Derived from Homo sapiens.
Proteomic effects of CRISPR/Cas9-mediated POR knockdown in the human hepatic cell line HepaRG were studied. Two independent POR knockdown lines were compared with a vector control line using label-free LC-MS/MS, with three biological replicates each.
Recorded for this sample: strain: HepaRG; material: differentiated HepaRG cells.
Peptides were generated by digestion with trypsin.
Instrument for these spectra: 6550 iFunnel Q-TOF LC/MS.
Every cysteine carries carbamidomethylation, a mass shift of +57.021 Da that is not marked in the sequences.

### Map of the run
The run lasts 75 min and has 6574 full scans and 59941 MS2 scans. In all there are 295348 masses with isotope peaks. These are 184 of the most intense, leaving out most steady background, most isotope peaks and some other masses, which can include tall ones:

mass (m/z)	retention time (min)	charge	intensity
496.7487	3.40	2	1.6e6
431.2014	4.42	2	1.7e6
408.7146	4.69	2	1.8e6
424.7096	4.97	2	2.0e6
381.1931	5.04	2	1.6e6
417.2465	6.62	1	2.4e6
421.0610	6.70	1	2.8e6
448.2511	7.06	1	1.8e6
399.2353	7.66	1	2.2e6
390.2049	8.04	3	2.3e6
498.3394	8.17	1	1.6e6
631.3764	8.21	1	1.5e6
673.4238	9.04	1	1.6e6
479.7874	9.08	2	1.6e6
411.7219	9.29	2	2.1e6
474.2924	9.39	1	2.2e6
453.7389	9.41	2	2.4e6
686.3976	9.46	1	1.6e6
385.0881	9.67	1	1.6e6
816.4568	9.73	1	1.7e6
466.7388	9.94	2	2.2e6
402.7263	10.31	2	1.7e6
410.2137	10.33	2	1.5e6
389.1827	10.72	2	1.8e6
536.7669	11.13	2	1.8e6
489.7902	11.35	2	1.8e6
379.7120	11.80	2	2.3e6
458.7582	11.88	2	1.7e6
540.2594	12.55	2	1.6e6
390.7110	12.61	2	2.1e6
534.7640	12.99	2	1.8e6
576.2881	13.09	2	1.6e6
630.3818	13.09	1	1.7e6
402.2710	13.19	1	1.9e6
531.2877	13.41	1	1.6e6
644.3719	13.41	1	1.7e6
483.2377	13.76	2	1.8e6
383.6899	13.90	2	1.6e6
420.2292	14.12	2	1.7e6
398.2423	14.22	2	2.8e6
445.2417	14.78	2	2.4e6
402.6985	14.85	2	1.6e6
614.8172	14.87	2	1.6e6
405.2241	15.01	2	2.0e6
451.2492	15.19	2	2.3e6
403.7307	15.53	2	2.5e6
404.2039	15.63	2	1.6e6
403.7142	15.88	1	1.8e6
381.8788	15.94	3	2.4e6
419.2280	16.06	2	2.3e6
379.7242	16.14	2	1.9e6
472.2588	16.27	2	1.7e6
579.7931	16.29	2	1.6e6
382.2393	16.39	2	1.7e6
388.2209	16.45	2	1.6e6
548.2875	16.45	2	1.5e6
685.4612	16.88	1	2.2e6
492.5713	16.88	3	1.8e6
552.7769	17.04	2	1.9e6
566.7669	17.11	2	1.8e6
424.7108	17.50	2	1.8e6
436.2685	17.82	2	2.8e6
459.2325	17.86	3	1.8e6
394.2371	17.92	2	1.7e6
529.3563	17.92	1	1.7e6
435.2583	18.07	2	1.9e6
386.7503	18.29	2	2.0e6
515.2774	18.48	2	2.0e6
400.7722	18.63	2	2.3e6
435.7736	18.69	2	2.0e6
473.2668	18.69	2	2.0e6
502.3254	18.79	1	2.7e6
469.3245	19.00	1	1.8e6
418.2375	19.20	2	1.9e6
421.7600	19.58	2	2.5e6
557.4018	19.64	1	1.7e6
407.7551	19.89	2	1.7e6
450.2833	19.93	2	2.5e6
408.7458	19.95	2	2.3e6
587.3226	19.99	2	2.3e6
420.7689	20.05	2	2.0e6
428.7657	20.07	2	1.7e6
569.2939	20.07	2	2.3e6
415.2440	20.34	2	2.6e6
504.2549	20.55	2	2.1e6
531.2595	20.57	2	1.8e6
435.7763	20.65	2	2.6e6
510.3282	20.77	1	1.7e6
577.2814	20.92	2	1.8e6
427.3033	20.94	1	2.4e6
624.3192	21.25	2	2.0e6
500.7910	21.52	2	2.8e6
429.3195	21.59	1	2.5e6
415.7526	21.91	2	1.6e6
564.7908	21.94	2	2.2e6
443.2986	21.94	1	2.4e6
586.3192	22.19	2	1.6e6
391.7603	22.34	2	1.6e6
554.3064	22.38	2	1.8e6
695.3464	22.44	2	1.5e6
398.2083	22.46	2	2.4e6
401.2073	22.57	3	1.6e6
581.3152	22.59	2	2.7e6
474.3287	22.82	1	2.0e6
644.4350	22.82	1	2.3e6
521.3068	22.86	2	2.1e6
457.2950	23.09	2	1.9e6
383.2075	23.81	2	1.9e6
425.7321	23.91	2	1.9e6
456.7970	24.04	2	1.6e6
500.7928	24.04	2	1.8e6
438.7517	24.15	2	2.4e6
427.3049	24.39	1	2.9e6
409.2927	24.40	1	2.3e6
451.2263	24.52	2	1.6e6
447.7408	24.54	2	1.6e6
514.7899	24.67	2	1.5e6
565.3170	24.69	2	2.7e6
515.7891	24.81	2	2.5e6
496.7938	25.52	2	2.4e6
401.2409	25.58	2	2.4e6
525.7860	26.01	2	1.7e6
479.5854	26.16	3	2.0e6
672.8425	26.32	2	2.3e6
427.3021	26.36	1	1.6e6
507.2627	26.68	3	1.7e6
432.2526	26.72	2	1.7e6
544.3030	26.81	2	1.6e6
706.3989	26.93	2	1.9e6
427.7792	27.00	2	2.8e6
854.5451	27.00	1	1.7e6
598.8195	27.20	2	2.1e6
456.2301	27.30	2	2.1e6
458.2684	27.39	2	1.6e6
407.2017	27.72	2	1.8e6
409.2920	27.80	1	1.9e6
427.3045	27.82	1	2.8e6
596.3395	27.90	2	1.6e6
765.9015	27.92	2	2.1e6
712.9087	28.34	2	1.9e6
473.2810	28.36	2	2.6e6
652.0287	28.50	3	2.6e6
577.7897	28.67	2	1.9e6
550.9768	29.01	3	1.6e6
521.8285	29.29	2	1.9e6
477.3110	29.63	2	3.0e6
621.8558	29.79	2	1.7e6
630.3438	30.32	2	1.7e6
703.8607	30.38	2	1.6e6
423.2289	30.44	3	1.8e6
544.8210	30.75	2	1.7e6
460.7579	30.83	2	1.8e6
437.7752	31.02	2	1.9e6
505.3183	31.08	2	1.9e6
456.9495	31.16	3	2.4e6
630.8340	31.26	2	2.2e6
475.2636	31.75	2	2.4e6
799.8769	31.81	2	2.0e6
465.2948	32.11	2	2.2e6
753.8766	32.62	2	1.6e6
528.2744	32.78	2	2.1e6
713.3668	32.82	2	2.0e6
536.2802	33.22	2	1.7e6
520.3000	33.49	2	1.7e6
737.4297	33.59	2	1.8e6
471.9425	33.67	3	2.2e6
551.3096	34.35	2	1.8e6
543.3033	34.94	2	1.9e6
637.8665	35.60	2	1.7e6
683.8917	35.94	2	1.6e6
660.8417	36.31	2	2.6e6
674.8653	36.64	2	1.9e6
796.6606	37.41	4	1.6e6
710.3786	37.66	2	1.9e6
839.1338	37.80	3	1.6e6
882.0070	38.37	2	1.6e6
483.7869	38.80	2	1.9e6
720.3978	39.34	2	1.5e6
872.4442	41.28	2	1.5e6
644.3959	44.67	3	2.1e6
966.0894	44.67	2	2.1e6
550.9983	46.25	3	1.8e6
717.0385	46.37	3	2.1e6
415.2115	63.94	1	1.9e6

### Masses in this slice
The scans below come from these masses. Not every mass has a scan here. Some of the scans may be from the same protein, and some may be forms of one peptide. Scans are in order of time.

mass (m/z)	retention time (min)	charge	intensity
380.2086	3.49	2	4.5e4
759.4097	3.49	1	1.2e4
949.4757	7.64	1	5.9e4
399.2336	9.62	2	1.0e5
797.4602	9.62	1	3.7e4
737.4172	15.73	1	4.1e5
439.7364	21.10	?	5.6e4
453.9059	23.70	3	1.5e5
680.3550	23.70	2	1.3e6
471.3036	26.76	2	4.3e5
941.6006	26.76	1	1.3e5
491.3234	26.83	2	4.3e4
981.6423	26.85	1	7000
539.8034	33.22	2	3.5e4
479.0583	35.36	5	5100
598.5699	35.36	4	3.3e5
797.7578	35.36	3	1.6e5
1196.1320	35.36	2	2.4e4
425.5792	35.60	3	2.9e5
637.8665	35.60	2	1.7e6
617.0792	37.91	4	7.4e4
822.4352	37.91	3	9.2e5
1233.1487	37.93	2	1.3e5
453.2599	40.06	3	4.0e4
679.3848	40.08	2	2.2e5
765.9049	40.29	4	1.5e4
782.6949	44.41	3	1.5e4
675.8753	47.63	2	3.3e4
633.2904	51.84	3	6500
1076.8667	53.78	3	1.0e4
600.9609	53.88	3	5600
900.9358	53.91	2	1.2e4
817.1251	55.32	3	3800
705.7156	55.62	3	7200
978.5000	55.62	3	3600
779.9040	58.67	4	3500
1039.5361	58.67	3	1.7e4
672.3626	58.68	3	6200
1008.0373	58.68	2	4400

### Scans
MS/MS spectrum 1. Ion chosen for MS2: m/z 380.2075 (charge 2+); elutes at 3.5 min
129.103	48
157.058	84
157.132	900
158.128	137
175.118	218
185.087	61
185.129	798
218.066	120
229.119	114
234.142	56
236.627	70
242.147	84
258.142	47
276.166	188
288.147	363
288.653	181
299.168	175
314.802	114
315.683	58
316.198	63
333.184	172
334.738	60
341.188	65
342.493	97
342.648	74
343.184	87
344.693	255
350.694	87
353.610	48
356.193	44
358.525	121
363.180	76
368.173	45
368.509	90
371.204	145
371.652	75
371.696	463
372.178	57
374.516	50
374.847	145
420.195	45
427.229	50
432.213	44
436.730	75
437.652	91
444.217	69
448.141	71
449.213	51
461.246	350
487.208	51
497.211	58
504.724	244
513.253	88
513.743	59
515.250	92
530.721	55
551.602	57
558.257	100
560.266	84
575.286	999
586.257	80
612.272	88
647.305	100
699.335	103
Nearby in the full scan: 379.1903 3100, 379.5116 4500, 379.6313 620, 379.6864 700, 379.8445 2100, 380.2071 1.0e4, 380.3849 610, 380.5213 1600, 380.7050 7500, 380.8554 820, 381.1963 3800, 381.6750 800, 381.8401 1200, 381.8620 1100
Possible sequences:
#1 ALNQGTR, near certain, 99%
Source protein: CDP-diacylglycerol--inositol 3-phosphatidyltransferase (CDIPT, O14735)
Fragment assignments: 175.118 [y1], 276.166 [y2], 333.184 [y3], 461.246 [y4], 575.286 [y5], 288.147 [y5^2], 344.693 [y6^2], 185.129 [b2], 299.168 [b3], 427.229 [b4], 444.217 [y4-NH3], 558.257 [y5-NH3], 157.132 [a2], 371.204 [parent-H2O^2], 371.696 [parent-NH3^2], 356.193 [LNQ internal]

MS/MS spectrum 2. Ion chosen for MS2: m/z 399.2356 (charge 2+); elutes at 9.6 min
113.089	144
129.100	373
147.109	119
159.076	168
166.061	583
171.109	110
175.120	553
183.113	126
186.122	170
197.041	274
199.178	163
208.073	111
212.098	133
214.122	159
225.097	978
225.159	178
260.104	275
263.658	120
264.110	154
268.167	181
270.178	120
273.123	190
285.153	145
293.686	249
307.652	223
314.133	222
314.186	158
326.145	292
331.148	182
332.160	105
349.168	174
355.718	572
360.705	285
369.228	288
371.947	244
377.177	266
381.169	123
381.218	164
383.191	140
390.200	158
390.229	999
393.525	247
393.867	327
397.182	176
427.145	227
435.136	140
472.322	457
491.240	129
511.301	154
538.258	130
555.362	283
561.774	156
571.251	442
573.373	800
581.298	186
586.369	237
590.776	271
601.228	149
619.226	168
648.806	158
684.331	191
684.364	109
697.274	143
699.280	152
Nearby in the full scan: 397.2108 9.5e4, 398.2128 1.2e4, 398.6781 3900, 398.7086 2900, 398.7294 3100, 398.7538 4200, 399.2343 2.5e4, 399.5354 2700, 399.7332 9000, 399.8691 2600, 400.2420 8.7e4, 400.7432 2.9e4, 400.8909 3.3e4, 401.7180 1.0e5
Possible sequences:
#1 SHTALLR, near certain, 99%
Source protein: Lysosome-associated membrane glycoprotein 2 (LAMP2, P13473)
Fragment assignments: 175.120 [y1], 472.322 [y4], 573.373 [y5], 355.718 [y6^2], 225.097 [b2], 326.145 [b3], 397.182 [b4], 555.362 [y5-H2O], 390.229 [parent-H2O^2]

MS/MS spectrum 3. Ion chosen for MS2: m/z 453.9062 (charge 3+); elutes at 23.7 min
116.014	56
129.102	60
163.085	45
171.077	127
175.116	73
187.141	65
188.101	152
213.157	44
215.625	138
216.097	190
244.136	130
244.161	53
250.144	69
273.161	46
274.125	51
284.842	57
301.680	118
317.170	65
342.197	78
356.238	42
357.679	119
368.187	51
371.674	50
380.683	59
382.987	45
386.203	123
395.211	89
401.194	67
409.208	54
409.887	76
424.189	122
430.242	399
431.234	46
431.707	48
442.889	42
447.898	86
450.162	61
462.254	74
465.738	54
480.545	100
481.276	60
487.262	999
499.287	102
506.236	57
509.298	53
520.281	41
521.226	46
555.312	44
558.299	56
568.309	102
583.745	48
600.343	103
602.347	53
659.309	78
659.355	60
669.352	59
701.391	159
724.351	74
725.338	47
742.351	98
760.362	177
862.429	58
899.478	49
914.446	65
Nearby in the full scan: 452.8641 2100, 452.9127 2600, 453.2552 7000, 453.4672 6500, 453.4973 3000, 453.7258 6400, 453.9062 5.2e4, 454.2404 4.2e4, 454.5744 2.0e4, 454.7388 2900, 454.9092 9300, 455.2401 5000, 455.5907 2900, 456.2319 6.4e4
Possible sequences:
#1 NTGIICTIGPASR, near certain, 99%
Source protein: Pyruvate kinase PKM (PKM, P14618)
Fragment assignments: 175.116 [y1], 430.242 [y4], 215.625 [y4^2], 487.262 [y5], 244.136 [y5^2], 600.343 [y6], 701.391 [y7], 216.097 [b2], 386.203 [b4], 499.287 [b5], 659.309 [b6], 760.362 [b7], 342.197 [y7-H2O^2], 368.187 [b4-H2O], 481.276 [b5-H2O], 742.351 [b7-H2O], 188.101 [a2], 447.898 [parent-H2O^3]

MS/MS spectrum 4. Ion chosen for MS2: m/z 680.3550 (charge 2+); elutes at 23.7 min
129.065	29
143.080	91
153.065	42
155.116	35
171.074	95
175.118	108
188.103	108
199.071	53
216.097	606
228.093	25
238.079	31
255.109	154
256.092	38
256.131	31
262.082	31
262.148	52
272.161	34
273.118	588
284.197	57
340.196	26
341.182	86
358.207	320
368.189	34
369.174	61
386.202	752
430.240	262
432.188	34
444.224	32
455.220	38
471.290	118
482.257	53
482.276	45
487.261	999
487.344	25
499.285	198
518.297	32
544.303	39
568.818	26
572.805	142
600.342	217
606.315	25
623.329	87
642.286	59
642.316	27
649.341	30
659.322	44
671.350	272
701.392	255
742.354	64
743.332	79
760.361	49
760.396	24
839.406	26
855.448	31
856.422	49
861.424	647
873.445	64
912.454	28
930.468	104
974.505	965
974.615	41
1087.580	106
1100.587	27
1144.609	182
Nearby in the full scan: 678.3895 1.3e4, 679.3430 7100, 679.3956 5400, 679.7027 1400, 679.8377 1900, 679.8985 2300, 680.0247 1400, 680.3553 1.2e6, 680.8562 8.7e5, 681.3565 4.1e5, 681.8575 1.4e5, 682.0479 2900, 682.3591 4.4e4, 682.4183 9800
The same neutral mass as scan 3, at another charge and at about the same time. Shared peaks include that scan's b5, b6, b7, y1, y4, y5, y6 and y7.
Possible sequences:
#1 NTGIICTIGPASR, near certain, 99%
Source protein: Pyruvate kinase PKM (PKM, P14618)
Fragment assignments: 175.118 [y1], 262.148 [y2], 430.240 [y4], 487.261 [y5], 600.342 [y6], 701.392 [y7], 861.424 [y8], 974.505 [y9], 1087.580 [y10], 544.303 [y10^2], 1144.609 [y11], 572.805 [y11^2], 623.329 [y12^2], 216.097 [b2], 273.118 [b3], 386.202 [b4], 499.285 [b5], 659.322 [b6], 760.361 [b7], 873.445 [b8], 930.468 [b9], 199.071 [b2-NH3], 255.109 [b3-H2O], 256.092 [b3-NH3], 368.189 [b4-H2O], 369.174 [b4-NH3], 482.257 [b5-NH3], 642.286 [b6-NH3], 742.354 [b7-H2O], 743.332 [b7-NH3], 855.448 [b8-H2O], 856.422 [b8-NH3], 912.454 [b9-H2O], 188.103 [a2], 358.207 [a4], 471.290 [a5], 671.350 [parent-H2O^2], 262.082 [CT internal], 272.161 [TGI internal], 284.197 [GII internal], 432.188 [CTIG internal], 444.224 [GIIC internal]

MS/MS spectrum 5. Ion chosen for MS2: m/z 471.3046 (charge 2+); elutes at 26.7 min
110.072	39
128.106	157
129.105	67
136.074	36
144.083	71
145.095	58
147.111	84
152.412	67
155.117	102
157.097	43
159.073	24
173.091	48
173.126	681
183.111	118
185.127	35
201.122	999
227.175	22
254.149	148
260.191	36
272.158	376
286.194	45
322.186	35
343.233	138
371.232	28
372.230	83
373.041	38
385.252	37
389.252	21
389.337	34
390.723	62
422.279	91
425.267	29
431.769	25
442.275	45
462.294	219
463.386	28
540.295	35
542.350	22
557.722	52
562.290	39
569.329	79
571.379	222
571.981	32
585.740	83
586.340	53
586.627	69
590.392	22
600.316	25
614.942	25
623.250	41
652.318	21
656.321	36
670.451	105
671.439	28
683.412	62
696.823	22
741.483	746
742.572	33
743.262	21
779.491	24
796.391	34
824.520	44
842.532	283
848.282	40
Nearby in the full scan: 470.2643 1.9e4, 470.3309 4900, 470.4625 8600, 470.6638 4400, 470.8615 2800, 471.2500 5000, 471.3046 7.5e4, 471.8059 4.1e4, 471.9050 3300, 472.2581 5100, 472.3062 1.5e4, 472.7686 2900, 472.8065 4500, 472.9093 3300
Possible sequences:
#1 VTAVPTLLK, near certain, 99%
Source protein: Thioredoxin domain-containing protein 17 (TXNDC17, Q9BRA2)
Fragment assignments: 147.111 [y1], 571.379 [y5], 286.194 [y5^2], 670.451 [y6], 741.483 [y7], 842.532 [y8], 201.122 [b2], 272.158 [b3], 371.232 [b4], 569.329 [b6], 824.520 [y8-H2O], 183.111 [b2-H2O], 254.149 [b3-H2O], 173.126 [a2], 343.233 [a4], 462.294 [parent-H2O^2], 145.095 [TA-CO internal], 173.091 [TA internal], 227.175 [LL internal]

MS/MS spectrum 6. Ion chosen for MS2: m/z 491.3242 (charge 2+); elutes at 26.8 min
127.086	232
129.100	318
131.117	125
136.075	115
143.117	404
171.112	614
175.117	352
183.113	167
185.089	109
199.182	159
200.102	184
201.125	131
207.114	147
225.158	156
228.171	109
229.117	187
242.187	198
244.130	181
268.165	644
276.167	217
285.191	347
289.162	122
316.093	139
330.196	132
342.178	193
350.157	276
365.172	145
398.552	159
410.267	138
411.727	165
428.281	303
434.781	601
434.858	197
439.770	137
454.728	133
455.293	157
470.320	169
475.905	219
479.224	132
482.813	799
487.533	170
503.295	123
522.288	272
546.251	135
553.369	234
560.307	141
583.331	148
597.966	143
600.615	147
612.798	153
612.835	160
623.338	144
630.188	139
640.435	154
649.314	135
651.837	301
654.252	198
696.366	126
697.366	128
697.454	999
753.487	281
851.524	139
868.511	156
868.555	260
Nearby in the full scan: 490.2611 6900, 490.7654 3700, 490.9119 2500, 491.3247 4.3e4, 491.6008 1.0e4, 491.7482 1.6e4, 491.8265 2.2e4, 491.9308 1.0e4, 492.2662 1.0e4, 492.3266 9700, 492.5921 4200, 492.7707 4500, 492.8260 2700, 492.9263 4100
Possible sequences:
#1 LK(+43.01)GIVPLAK, very likely, 90%
Source protein: Protein disulfide-isomerase A3 (PDIA3, P30101)
Fragment assignments: 428.281 [y4], 640.435 [y6], 697.454 [y7], 868.555 [y8], 434.781 [y8^2], 285.191 [b2], 455.293 [b4], 129.100 [y1-H2O], 201.125 [y2-NH3], 851.524 [y8-NH3], 268.165 [b2-NH3], 482.813 [parent-NH3^2]

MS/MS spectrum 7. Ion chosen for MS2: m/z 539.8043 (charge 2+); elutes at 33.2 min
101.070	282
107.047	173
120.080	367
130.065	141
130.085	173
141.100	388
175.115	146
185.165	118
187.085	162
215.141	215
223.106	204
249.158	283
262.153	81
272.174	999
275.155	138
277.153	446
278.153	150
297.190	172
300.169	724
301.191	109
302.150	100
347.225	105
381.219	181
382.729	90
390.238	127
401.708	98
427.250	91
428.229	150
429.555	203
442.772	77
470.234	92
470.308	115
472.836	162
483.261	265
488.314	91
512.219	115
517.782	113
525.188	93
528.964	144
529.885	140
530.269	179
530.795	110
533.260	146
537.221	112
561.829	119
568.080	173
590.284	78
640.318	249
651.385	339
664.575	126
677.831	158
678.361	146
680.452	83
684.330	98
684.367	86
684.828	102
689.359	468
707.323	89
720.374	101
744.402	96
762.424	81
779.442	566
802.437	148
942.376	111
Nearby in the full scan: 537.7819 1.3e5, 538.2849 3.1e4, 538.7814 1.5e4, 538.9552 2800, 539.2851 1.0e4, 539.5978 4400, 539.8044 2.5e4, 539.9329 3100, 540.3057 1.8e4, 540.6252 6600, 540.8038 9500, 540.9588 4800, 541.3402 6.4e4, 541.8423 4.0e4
Possible sequences:
#1 LWQYLLSR, near certain, 99%
Source protein: Catechol O-methyltransferase domain-containing protein 1 (COMTD1, Q86VU5)
Fragment assignments: 262.153 [y2], 488.314 [y4], 651.385 [y5], 779.442 [y6], 483.261 [y7^2], 300.169 [b2], 428.229 [b3], 470.308 [y4-H2O], 762.424 [y6-NH3], 381.219 [y6-H2O^2], 272.174 [a2], 530.795 [parent-H2O^2], 390.238 [YLL internal], 101.070 [Imm-Q]

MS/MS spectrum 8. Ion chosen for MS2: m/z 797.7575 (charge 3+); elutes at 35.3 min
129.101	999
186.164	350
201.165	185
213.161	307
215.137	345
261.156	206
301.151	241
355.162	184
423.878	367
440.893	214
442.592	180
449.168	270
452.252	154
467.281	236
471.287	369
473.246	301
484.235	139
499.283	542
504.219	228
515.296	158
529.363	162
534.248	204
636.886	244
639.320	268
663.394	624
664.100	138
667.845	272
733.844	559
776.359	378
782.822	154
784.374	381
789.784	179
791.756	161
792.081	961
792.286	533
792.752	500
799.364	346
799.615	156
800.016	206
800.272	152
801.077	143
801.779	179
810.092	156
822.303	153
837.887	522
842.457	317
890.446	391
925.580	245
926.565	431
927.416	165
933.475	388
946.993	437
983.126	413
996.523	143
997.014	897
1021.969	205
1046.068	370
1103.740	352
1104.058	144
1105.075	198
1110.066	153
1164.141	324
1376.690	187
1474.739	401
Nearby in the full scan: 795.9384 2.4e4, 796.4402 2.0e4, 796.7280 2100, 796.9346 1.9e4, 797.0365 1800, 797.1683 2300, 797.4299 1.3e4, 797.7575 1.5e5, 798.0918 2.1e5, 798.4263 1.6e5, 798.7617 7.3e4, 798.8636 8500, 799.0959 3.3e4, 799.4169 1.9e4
Possible sequences:
#1 KGDVVIVLTGWRPGSGFTNTMR, very likely, 90%
Source protein: Pyruvate kinase PKM (PKM, P14618)
Fragment assignments: 534.248 [y10^2], 733.844 [y13^2], 784.374 [y14^2], 890.446 [y16^2], 946.993 [y17^2], 996.523 [y18^2], 1046.068 [y19^2], 301.151 [b3], 499.283 [b5], 925.580 [b9], 504.219 [y4-NH3], 471.287 [a5], 791.756 [parent-H2O^3], 792.081 [parent-NH3^3]

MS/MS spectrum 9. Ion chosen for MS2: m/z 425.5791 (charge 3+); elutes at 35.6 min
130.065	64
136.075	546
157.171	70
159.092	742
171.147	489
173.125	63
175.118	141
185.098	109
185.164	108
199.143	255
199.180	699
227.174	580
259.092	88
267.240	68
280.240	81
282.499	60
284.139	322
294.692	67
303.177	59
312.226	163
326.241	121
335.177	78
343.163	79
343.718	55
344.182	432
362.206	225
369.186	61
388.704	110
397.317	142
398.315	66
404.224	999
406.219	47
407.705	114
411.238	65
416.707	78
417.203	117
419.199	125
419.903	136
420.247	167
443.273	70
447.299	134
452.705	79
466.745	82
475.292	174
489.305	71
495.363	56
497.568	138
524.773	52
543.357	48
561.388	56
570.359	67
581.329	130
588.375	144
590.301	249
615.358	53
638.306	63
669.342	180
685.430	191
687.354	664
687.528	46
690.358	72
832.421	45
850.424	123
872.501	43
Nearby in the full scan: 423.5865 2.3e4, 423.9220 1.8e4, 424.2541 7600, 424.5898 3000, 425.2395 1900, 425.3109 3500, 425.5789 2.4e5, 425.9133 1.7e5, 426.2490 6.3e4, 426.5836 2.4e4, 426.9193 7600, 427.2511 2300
Possible sequences:
#1 LLVVYPWTQR, near certain, 99%
Source protein: Hemoglobin fetal subunit beta (P02081, Bos taurus) (or a close relative), a common contaminant
Fragment assignments: 175.118 [y1], 303.177 [y2], 404.224 [y3], 590.301 [y4], 687.354 [y5], 344.182 [y5^2], 850.424 [y6], 524.773 [y8^2], 581.329 [y9^2], 227.174 [b2], 326.241 [b3], 588.375 [b5], 685.430 [b6], 669.342 [y5-H2O], 335.177 [y5-H2O^2], 832.421 [y6-H2O], 416.707 [y6-H2O^2], 417.203 [y6-NH3^2], 570.359 [b5-H2O], 199.180 [a2], 419.903 [parent-NH3^3], 171.147 [VV-CO internal], 199.143 [VV internal], 284.139 [PW internal], 312.226 [LVV internal], 362.206 [VVY internal], 475.292 [LVVY internal], 136.075 [Imm-Y], 159.092 [Imm-W]

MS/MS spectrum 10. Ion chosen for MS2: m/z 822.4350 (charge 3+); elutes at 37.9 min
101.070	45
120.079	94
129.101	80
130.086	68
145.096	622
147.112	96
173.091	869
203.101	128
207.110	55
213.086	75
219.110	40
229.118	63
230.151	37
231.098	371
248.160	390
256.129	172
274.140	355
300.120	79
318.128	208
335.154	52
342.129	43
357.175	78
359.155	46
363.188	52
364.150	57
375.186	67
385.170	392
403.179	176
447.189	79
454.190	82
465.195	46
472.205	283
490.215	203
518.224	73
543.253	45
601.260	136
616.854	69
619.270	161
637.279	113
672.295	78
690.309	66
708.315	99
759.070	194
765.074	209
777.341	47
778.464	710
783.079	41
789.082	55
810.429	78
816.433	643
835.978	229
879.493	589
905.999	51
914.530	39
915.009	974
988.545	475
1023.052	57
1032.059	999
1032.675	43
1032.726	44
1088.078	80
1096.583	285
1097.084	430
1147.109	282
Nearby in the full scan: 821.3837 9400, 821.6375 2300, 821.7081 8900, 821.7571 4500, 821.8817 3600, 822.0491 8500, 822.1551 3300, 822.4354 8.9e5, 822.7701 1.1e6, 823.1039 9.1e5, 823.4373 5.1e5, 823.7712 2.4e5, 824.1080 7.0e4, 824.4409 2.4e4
Possible sequences:
#1 TATESFASDPILYRPVAVALDTK, near certain, 99%
Source protein: Pyruvate kinase PKM (PKM, P14618)
Fragment assignments: 147.112 [y1], 248.160 [y2], 363.188 [y3], 616.854 [y11^2], 778.464 [y14^2], 835.978 [y15^2], 879.493 [y16^2], 915.009 [y17^2], 988.545 [y18^2], 1032.059 [y19^2], 1096.583 [y20^2], 1147.109 [y21^2], 765.074 [y21^3], 173.091 [b2], 274.140 [b3], 403.179 [b4], 490.215 [b5], 637.279 [b6], 708.315 [b7], 129.101 [y1-H2O], 130.086 [y1-NH3], 230.151 [y2-H2O], 905.999 [y17-H2O^2], 1023.052 [y19-H2O^2], 1088.078 [y20-NH3^2], 256.129 [b3-H2O], 385.170 [b4-H2O], 472.205 [b5-H2O], 619.270 [b6-H2O], 690.309 [b7-H2O], 777.341 [b8-H2O], 145.096 [a2], 375.186 [a4], 816.433 [parent-H2O^3], 203.101 [TE-CO internal], 213.086 [DP internal], 219.110 [FA internal], 229.118 [LD internal], 231.098 [TE internal], 300.120 [SDP internal], 318.128 [TES internal], 364.150 [ESF internal], 465.195 [TESF internal], 120.079 [Imm-F], 1097.084 [y20^2 iso1]

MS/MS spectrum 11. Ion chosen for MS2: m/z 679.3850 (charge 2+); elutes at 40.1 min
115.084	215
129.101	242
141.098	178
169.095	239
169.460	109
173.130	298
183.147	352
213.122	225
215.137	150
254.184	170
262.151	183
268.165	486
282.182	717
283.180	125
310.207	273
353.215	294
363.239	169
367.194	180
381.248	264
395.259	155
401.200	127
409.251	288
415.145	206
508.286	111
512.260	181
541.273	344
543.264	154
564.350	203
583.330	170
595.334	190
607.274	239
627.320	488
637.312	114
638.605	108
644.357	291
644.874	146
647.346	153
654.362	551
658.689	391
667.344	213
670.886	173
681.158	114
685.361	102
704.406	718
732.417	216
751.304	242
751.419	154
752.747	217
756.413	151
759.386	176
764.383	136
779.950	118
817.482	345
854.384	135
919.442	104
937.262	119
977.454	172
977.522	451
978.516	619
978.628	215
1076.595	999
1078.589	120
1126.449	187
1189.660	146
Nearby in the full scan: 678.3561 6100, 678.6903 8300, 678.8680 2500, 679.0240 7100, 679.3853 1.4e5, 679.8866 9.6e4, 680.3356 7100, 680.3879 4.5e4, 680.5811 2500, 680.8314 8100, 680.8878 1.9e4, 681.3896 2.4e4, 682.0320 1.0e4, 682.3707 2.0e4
Possible sequences:
#1 APLVCLPVFVSR, near certain, 99%
Source protein: Ester hydrolase C11orf54 (C11orf54, Q9H0W9)
Fragment assignments: 262.151 [y2], 508.286 [y4], 704.406 [y6], 817.482 [y7], 409.251 [y7^2], 977.522 [y8], 1076.595 [y9], 1189.660 [y10], 595.334 [y10^2], 169.095 [b2], 282.182 [b3], 381.248 [b4], 541.273 [b5], 654.362 [b6], 751.419 [b7], 363.239 [b4-H2O], 254.184 [a3], 670.886 [parent-NH3^2]

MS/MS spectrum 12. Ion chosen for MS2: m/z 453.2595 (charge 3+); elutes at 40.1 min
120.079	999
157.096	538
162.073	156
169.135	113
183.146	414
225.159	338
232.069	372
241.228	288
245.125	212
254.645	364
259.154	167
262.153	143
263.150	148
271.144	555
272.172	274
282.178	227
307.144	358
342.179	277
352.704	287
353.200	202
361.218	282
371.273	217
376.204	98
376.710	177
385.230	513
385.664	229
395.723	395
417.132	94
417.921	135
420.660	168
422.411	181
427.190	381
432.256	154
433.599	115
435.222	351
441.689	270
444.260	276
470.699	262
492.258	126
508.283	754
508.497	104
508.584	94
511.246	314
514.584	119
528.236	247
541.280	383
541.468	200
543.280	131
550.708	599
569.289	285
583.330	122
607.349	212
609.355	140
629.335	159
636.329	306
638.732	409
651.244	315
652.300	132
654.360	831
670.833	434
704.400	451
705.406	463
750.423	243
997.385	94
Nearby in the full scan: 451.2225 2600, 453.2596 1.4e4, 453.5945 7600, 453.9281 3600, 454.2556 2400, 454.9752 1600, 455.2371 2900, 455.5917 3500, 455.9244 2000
Same neutral mass as scan 11, in a different charge state and at about the same time. Recurring here: that scan's b3, b5, b6, y2, y4 and y6.
Possible sequences:
#1 APLVCLPVFVSR, near certain, 99%
Source protein: Ester hydrolase C11orf54 (C11orf54, Q9H0W9)
Fragment assignments: 262.153 [y2], 361.218 [y3], 508.283 [y4], 254.645 [y4^2], 607.349 [y5], 704.400 [y6], 352.704 [y6^2], 282.178 [b3], 541.280 [b5], 654.360 [b6], 245.125 [y2-NH3], 120.079 [Imm-F]

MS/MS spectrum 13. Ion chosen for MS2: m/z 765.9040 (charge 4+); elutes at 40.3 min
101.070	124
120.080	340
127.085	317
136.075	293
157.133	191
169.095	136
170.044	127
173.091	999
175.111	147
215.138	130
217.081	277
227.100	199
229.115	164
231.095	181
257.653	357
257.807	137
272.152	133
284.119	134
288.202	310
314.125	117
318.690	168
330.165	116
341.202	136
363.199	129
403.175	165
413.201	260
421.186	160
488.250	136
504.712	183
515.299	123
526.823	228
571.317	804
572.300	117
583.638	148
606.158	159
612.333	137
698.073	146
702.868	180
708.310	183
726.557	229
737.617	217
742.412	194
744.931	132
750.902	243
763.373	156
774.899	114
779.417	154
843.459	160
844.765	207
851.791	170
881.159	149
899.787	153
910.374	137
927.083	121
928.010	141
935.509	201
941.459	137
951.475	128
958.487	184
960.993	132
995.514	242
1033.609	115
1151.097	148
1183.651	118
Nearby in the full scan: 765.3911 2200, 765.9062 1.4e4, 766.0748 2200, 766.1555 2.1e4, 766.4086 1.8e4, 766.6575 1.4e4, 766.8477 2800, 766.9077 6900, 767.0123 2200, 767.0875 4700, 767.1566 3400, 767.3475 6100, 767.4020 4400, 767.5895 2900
Possible sequences:
#1 TATESFASDPILYRPVAVALDTK(+43.01)GPEIR, toss-up, 40%
Source protein: Pyruvate kinase PKM (PKM, P14618), if the peptide is right
Fragment assignments: 288.202 [y2], 257.653 [y4^2], 571.317 [y5], 742.412 [y6], 843.459 [y7], 958.487 [y8], 173.091 [b2], 403.175 [b4], 708.310 [b7], 910.374 [b9], 995.514 [b19^2], 363.199 [y6-NH3^2], 941.459 [y8-NH3], 612.333 [y11-H2O^2], 951.475 [b18-NH3^2], 1151.097 [b22-H2O^2], 217.081 [ES internal], 227.100 [PE internal], 229.115 [LD internal], 231.095 [TE internal], 284.119 [GPE internal], 330.165 [LDT internal], 413.201 [SDPI internal], 120.080 [Imm-F], 136.075 [Imm-Y]

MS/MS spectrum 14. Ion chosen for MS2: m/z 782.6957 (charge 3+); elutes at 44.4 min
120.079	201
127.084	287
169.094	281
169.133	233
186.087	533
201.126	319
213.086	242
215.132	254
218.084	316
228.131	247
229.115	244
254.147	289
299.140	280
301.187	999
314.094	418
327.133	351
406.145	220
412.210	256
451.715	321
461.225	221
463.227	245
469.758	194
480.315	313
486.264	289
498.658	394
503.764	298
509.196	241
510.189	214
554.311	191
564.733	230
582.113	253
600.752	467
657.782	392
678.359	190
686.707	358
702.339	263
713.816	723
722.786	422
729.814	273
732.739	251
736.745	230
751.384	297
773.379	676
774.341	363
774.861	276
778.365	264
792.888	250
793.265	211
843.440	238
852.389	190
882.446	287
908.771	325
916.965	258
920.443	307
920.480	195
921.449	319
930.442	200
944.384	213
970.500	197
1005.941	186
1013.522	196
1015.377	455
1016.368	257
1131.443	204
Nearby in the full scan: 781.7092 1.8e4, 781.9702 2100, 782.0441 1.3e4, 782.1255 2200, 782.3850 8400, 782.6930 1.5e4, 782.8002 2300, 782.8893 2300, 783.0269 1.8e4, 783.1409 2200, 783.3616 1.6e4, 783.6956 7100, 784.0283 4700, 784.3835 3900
Possible sequences:
#1 CHDFQ(-17.03)CALLANLFASEGQPGK, long shot, 35%
Source protein: Ester hydrolase C11orf54 (C11orf54, Q9H0W9), if the peptide is right
Fragment assignments: 301.187 [y3], 486.264 [y5], 702.339 [y7], 773.379 [y8], 920.443 [y9], 1015.377 [b8], 564.733 [b9^2], 713.816 [b12^2], 120.079 [Imm-F], 921.449 [y9 iso1]

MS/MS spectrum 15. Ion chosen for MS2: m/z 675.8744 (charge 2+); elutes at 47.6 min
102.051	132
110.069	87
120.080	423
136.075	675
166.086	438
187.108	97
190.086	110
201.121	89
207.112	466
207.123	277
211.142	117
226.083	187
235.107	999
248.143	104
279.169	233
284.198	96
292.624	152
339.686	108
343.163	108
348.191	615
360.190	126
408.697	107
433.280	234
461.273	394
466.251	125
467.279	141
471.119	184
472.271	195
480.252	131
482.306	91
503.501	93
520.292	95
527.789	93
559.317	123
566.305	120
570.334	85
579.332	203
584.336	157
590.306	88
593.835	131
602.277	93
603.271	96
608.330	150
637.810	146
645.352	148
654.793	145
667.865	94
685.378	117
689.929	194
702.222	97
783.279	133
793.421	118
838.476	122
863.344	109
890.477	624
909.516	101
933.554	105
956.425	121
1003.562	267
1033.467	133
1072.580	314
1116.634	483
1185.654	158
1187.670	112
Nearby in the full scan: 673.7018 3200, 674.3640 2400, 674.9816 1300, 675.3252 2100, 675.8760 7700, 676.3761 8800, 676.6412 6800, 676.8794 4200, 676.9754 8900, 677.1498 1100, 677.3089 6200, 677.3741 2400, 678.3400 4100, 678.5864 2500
Possible sequences:
#1 YALLPHLYTLF, near certain, 98%
Source protein: Lysosomal alpha-glucosidase (GAA, P10253)
Fragment assignments: 166.086 [y1], 279.169 [y2], 793.421 [y6], 890.477 [y7], 1003.562 [y8], 1116.634 [y9], 1187.670 [y10], 235.107 [b2], 348.191 [b3], 461.273 [b4], 1072.580 [b9], 1185.654 [b10], 527.789 [b9-H2O^2], 584.336 [b10-H2O^2], 207.112 [a2], 433.280 [a4], 211.142 [LP internal], 110.069 [Imm-H], 120.080 [Imm-F], 136.075 [Imm-Y]

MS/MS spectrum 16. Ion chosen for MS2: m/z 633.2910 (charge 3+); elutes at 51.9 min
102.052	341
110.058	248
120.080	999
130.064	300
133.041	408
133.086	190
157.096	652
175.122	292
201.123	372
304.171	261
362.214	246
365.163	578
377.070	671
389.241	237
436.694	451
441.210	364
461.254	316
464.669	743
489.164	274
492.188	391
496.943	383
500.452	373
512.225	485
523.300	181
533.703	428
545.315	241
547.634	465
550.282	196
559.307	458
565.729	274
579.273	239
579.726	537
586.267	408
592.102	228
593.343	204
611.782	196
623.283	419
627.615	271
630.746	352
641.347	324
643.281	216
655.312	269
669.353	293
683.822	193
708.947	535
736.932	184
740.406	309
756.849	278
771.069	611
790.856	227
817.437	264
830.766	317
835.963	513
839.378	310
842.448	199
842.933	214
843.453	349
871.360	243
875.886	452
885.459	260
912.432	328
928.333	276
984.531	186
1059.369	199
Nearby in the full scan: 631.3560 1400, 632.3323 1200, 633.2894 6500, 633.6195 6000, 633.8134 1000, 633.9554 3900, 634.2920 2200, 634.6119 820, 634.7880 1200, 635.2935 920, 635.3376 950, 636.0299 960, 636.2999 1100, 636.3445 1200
Possible sequences:
#1 FGVEQDVDMVFASFIR, carrying a potassium ion in place of a proton (+37.956 Da) at an undetermined site, toss-up, 45%
Source protein: Pyruvate kinase PKM (PKM, P14618), if the peptide is right
Fragment assignments: 175.122 [y1], 593.343 [y5], 740.406 [y6], 611.782 [y10^2], 875.886 [y15^2], 304.171 [b3], 928.333 [b8], 1059.369 [b9], 627.615 [parent-NH3^3], 120.080 [Imm-F]

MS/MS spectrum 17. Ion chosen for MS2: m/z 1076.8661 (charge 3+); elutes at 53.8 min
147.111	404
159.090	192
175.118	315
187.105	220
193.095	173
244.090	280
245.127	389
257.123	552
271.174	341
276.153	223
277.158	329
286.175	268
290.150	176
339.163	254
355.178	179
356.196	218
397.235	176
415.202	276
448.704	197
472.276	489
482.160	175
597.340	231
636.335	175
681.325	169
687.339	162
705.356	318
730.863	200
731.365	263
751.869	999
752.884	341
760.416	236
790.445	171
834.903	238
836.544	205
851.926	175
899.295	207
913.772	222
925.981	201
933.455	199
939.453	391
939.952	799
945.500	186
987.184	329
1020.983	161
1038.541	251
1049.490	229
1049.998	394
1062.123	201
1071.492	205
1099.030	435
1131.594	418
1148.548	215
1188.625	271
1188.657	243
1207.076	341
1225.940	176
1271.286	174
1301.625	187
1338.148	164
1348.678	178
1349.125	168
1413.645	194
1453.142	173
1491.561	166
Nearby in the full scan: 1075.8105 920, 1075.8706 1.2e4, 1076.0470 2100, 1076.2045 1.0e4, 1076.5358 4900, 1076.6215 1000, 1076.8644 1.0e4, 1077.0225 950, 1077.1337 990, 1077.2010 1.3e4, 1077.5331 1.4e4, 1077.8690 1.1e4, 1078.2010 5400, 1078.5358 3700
Possible sequences:
#1 SVVQQYLDVVGYPFMPPYWGLGFHLCR, very likely, 90%
Source protein: Lysosomal alpha-glucosidase (GAA, P10253)
Fragment assignments: 175.118 [y1], 751.869 [y12^2], 939.453 [y15^2], 1020.983 [y16^2], 1049.490 [y17^2], 1099.030 [y18^2], 1148.548 [y19^2], 187.105 [b2], 286.175 [b3], 705.356 [b6], 933.455 [b8], 1131.594 [b10], 1188.625 [b11], 687.339 [b6-H2O], 159.090 [Imm-W], 939.952 [y15^2 iso1], 1049.998 [y17^2 iso1]

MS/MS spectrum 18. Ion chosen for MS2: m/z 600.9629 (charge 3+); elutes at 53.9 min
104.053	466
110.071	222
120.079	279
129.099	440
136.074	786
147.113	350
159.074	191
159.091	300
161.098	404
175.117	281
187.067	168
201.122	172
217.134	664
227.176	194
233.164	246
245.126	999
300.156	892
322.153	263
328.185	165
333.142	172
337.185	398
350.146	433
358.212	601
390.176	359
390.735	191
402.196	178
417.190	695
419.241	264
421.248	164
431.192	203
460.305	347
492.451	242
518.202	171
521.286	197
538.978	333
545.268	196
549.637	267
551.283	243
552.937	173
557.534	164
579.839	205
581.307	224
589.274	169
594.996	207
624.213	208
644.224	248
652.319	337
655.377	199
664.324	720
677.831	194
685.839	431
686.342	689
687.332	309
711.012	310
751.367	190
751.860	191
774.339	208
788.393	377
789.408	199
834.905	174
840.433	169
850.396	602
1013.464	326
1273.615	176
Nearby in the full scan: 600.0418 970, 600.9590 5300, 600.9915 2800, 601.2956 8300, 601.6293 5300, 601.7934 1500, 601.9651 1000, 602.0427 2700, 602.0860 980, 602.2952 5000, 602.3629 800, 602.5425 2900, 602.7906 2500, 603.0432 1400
Possible sequences:
#1 ADLMPFLYWNMMLR, very likely, 90%
Source protein: Sulfide:quinone oxidoreductase, mitochondrial (SQOR, Q9Y6N5)
Fragment assignments: 175.117 [y1], 419.241 [y3], 664.324 [y5], 850.396 [y6], 1013.464 [y7], 1273.615 [y9], 685.839 [y10^2], 751.367 [y11^2], 187.067 [b2], 300.156 [b3], 431.192 [b4], 788.393 [b7], 417.190 [y6-NH3^2], 159.074 [a2], 358.212 [PFL internal], 104.053 [Imm-M], 120.079 [Imm-F], 136.074 [Imm-Y], 159.091 [Imm-W], 686.342 [y10^2 iso1]

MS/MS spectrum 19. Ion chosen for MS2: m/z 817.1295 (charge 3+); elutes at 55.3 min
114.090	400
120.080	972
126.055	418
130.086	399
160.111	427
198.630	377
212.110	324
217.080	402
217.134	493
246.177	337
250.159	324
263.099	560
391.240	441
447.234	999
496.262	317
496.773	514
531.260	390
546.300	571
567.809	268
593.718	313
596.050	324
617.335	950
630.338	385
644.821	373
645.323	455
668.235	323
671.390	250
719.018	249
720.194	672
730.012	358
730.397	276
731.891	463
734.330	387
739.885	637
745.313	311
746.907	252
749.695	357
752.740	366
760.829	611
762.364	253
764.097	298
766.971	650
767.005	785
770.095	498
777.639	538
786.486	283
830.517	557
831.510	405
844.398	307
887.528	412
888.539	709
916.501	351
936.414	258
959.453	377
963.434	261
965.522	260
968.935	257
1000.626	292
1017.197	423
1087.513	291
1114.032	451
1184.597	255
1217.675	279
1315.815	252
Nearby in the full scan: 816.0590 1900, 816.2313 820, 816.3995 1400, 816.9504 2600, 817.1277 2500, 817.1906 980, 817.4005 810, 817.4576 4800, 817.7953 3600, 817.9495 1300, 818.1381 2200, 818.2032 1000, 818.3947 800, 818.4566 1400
Possible sequences:
#1 (+43.01)-VPFIHVGNQVVSELGPIVQFVK, long shot, 30%
Source protein: Metaxin-2 (MTX2, O75431), if the peptide is right
Fragment assignments: 246.177 [y2], 830.517 [y7], 887.528 [y8], 1000.626 [y9], 567.809 [b10^2], 617.335 [b11^2], 130.086 [y1-NH3], 120.080 [Imm-F]

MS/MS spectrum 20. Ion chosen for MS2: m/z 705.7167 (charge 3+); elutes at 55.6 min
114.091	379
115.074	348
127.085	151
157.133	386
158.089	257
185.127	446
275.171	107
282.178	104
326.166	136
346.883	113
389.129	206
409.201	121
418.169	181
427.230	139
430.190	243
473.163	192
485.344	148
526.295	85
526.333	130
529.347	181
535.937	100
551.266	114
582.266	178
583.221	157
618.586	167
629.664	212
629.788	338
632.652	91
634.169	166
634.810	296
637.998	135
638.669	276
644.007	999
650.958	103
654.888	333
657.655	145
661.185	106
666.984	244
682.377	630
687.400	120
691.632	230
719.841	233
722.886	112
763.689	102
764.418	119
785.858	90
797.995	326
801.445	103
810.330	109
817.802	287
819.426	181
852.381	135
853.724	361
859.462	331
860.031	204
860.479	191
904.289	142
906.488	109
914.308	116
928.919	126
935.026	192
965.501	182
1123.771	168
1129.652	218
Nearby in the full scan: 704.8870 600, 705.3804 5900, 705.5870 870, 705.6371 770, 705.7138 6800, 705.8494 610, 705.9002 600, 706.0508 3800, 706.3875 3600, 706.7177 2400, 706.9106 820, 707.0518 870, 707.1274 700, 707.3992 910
Possible sequences: not identified

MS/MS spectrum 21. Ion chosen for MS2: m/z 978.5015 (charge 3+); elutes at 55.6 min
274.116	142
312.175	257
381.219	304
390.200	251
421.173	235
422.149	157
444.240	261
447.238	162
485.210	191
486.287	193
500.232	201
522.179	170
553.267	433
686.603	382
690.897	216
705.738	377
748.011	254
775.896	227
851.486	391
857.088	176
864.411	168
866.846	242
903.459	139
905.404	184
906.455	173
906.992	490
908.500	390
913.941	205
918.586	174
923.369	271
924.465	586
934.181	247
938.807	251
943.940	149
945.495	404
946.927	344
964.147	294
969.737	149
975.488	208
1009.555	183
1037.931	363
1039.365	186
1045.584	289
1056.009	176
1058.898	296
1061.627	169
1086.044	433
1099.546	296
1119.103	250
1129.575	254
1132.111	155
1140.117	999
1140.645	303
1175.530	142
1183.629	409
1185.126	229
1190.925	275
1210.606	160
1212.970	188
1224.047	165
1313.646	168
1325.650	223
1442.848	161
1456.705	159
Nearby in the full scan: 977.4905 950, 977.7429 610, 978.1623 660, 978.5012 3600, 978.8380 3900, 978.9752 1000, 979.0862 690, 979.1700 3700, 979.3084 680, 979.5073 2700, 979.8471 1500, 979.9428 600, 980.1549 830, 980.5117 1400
Possible sequences:
#1 FGSEFSPELQASFQK(+43.01)VVTGVANALAHR, long shot, 30%
Source protein: Hemoglobin fetal subunit beta (P02081, Bos taurus) (or a close relative), a common contaminant, if the peptide is right
Fragment assignments: 312.175 [y2], 851.486 [y8], 908.500 [y9], 1009.555 [y10], 1140.117 [y21^2], 1183.629 [y22^2], 421.173 [b4], 274.116 [b3-H2O], 1175.530 [b11-H2O], 1210.606 [b23-H2O^2]

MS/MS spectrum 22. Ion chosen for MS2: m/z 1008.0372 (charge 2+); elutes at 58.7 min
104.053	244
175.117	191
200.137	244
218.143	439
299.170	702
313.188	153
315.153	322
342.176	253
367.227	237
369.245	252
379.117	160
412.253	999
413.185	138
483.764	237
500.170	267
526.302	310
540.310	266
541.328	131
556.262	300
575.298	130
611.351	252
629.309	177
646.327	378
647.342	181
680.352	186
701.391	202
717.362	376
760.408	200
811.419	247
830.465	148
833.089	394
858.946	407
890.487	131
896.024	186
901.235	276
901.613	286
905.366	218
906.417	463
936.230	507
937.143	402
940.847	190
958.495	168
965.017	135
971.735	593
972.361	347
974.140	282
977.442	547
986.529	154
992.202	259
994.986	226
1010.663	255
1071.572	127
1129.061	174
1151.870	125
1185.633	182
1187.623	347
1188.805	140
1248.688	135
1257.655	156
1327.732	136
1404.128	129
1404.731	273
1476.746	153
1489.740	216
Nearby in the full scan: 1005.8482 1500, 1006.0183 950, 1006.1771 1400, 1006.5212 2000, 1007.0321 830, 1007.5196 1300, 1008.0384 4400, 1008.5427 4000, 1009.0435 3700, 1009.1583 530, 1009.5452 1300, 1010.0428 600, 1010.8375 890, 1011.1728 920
Possible sequences:
#1 (+43.01)-IAALQAFADQLIAAGHYAK, very likely, 85%
Source protein: Spectrin alpha chain, non-erythrocytic 1 (SPTAN1, Q13813)
Fragment assignments: 575.298 [y5], 646.327 [y6], 717.362 [y7], 830.465 [y8], 1257.655 [y12], 1404.731 [y13], 858.946 [y16^2], 299.170 [b3], 412.253 [b4], 540.310 [b5], 611.351 [b6], 1185.633 [b11], 629.309 [y6-NH3], 200.137 [a2], 313.188 [ALQ internal]

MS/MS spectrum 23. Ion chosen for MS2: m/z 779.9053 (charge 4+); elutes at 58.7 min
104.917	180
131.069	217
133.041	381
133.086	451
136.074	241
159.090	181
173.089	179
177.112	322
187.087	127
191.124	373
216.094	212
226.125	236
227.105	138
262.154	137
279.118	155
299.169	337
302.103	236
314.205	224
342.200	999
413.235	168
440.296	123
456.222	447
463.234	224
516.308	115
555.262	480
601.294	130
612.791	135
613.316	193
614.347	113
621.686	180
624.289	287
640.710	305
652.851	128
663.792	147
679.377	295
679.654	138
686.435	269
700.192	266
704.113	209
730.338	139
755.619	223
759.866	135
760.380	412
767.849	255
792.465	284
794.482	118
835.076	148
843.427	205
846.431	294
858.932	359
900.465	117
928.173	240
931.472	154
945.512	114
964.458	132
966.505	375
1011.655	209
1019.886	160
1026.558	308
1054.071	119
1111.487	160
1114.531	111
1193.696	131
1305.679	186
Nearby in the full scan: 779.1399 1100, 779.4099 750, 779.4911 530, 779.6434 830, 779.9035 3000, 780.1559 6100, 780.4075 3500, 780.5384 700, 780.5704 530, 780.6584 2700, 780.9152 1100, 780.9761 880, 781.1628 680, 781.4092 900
Possible sequences:
#1 (+42.01)-SLVAEAFVSQIAAAEPWPENATLYQQLK, very likely, 90%
Source protein: Metaxin-2 (MTX2, O75431)
Fragment assignments: 516.308 [y4], 679.377 [y5], 792.465 [y6], 652.851 [y11^2], 858.932 [y14^2], 342.200 [b3], 413.235 [b4], 613.316 [b6], 760.380 [b7], 314.205 [a3], 136.074 [Imm-Y], 159.090 [Imm-W]

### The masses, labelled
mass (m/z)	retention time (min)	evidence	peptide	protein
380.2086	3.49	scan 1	ALNQGTR	CDIPT
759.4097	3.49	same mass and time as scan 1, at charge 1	ALNQGTR	CDIPT
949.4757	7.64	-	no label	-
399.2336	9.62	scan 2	SHTALLR	LAMP2
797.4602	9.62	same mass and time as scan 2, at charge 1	SHTALLR	LAMP2
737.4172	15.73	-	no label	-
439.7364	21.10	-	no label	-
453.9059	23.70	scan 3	NTGIICTIGPASR	PKM
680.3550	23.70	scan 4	NTGIICTIGPASR	PKM
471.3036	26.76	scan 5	VTAVPTLLK	TXNDC17
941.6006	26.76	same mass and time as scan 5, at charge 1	VTAVPTLLK	TXNDC17
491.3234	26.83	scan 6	LK(+43.01)GIVPLAK	PDIA3
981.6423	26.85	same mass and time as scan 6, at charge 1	LK(+43.01)GIVPLAK	PDIA3
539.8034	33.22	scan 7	LWQYLLSR	COMTD1
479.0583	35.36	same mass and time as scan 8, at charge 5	KGDVVIVLTGWRPGSGFTNTMR	PKM
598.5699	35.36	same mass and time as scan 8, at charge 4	KGDVVIVLTGWRPGSGFTNTMR	PKM
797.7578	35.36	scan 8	KGDVVIVLTGWRPGSGFTNTMR	PKM
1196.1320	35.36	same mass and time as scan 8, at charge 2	KGDVVIVLTGWRPGSGFTNTMR	PKM
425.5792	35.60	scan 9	LLVVYPWTQR	Hemoglobin fetal subunit beta (P02081) of Bos taurus (or a close relative), a contaminant
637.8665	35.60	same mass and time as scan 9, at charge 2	LLVVYPWTQR	Hemoglobin fetal subunit beta (P02081) of Bos taurus (or a close relative), a contaminant
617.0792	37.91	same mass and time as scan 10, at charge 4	TATESFASDPILYRPVAVALDTK	PKM
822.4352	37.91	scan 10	TATESFASDPILYRPVAVALDTK	PKM
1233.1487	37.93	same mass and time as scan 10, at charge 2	TATESFASDPILYRPVAVALDTK	PKM
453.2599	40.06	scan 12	APLVCLPVFVSR	C11orf54
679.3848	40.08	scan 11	APLVCLPVFVSR	C11orf54
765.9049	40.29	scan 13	TATESFASDPILYRPVAVALDTK(+43.01)GPEIR (only a guess)	PKM, if the peptide is right
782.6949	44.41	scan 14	CHDFQ(-17.03)CALLANLFASEGQPGK (only a guess)	C11orf54, if the peptide is right
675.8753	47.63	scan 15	YALLPHLYTLF	GAA
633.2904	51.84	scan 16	FGVEQDVDMVFASFIR + a potassium ion in place of a proton (+37.956 Da) (site open) (only a guess)	PKM, if the peptide is right
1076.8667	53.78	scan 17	SVVQQYLDVVGYPFMPPYWGLGFHLCR	GAA
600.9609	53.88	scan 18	ADLMPFLYWNMMLR	SQOR
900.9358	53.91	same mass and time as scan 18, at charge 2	ADLMPFLYWNMMLR	SQOR
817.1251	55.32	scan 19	(+43.01)-VPFIHVGNQVVSELGPIVQFVK (only a guess)	MTX2, if the peptide is right
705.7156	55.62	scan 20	no label	-
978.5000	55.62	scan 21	FGSEFSPELQASFQK(+43.01)VVTGVANALAHR (only a guess)	Hemoglobin fetal subunit beta (P02081) of Bos taurus (or a close relative), a contaminant, if the peptide is right
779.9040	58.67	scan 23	(+42.01)-SLVAEAFVSQIAAAEPWPENATLYQQLK	MTX2
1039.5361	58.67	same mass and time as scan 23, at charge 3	(+42.01)-SLVAEAFVSQIAAAEPWPENATLYQQLK	MTX2
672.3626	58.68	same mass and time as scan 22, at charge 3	(+43.01)-IAALQAFADQLIAAGHYAK	SPTAN1
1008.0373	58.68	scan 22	(+43.01)-IAALQAFADQLIAAGHYAK	SPTAN1

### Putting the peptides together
- Scans 3, 4, 8 and 10: 3 peptides of Pyruvate kinase PKM (PKM, P14618). These scans cover residues 44-56, 93-115 and 505-526 of its 531 residues. Scans 13 and 16 may belong here too.
- Scans 15 and 17: 2 peptides of Lysosomal alpha-glucosidase (GAA, P10253). These scans cover residues 349-375 and 703-713 of its 952 residues.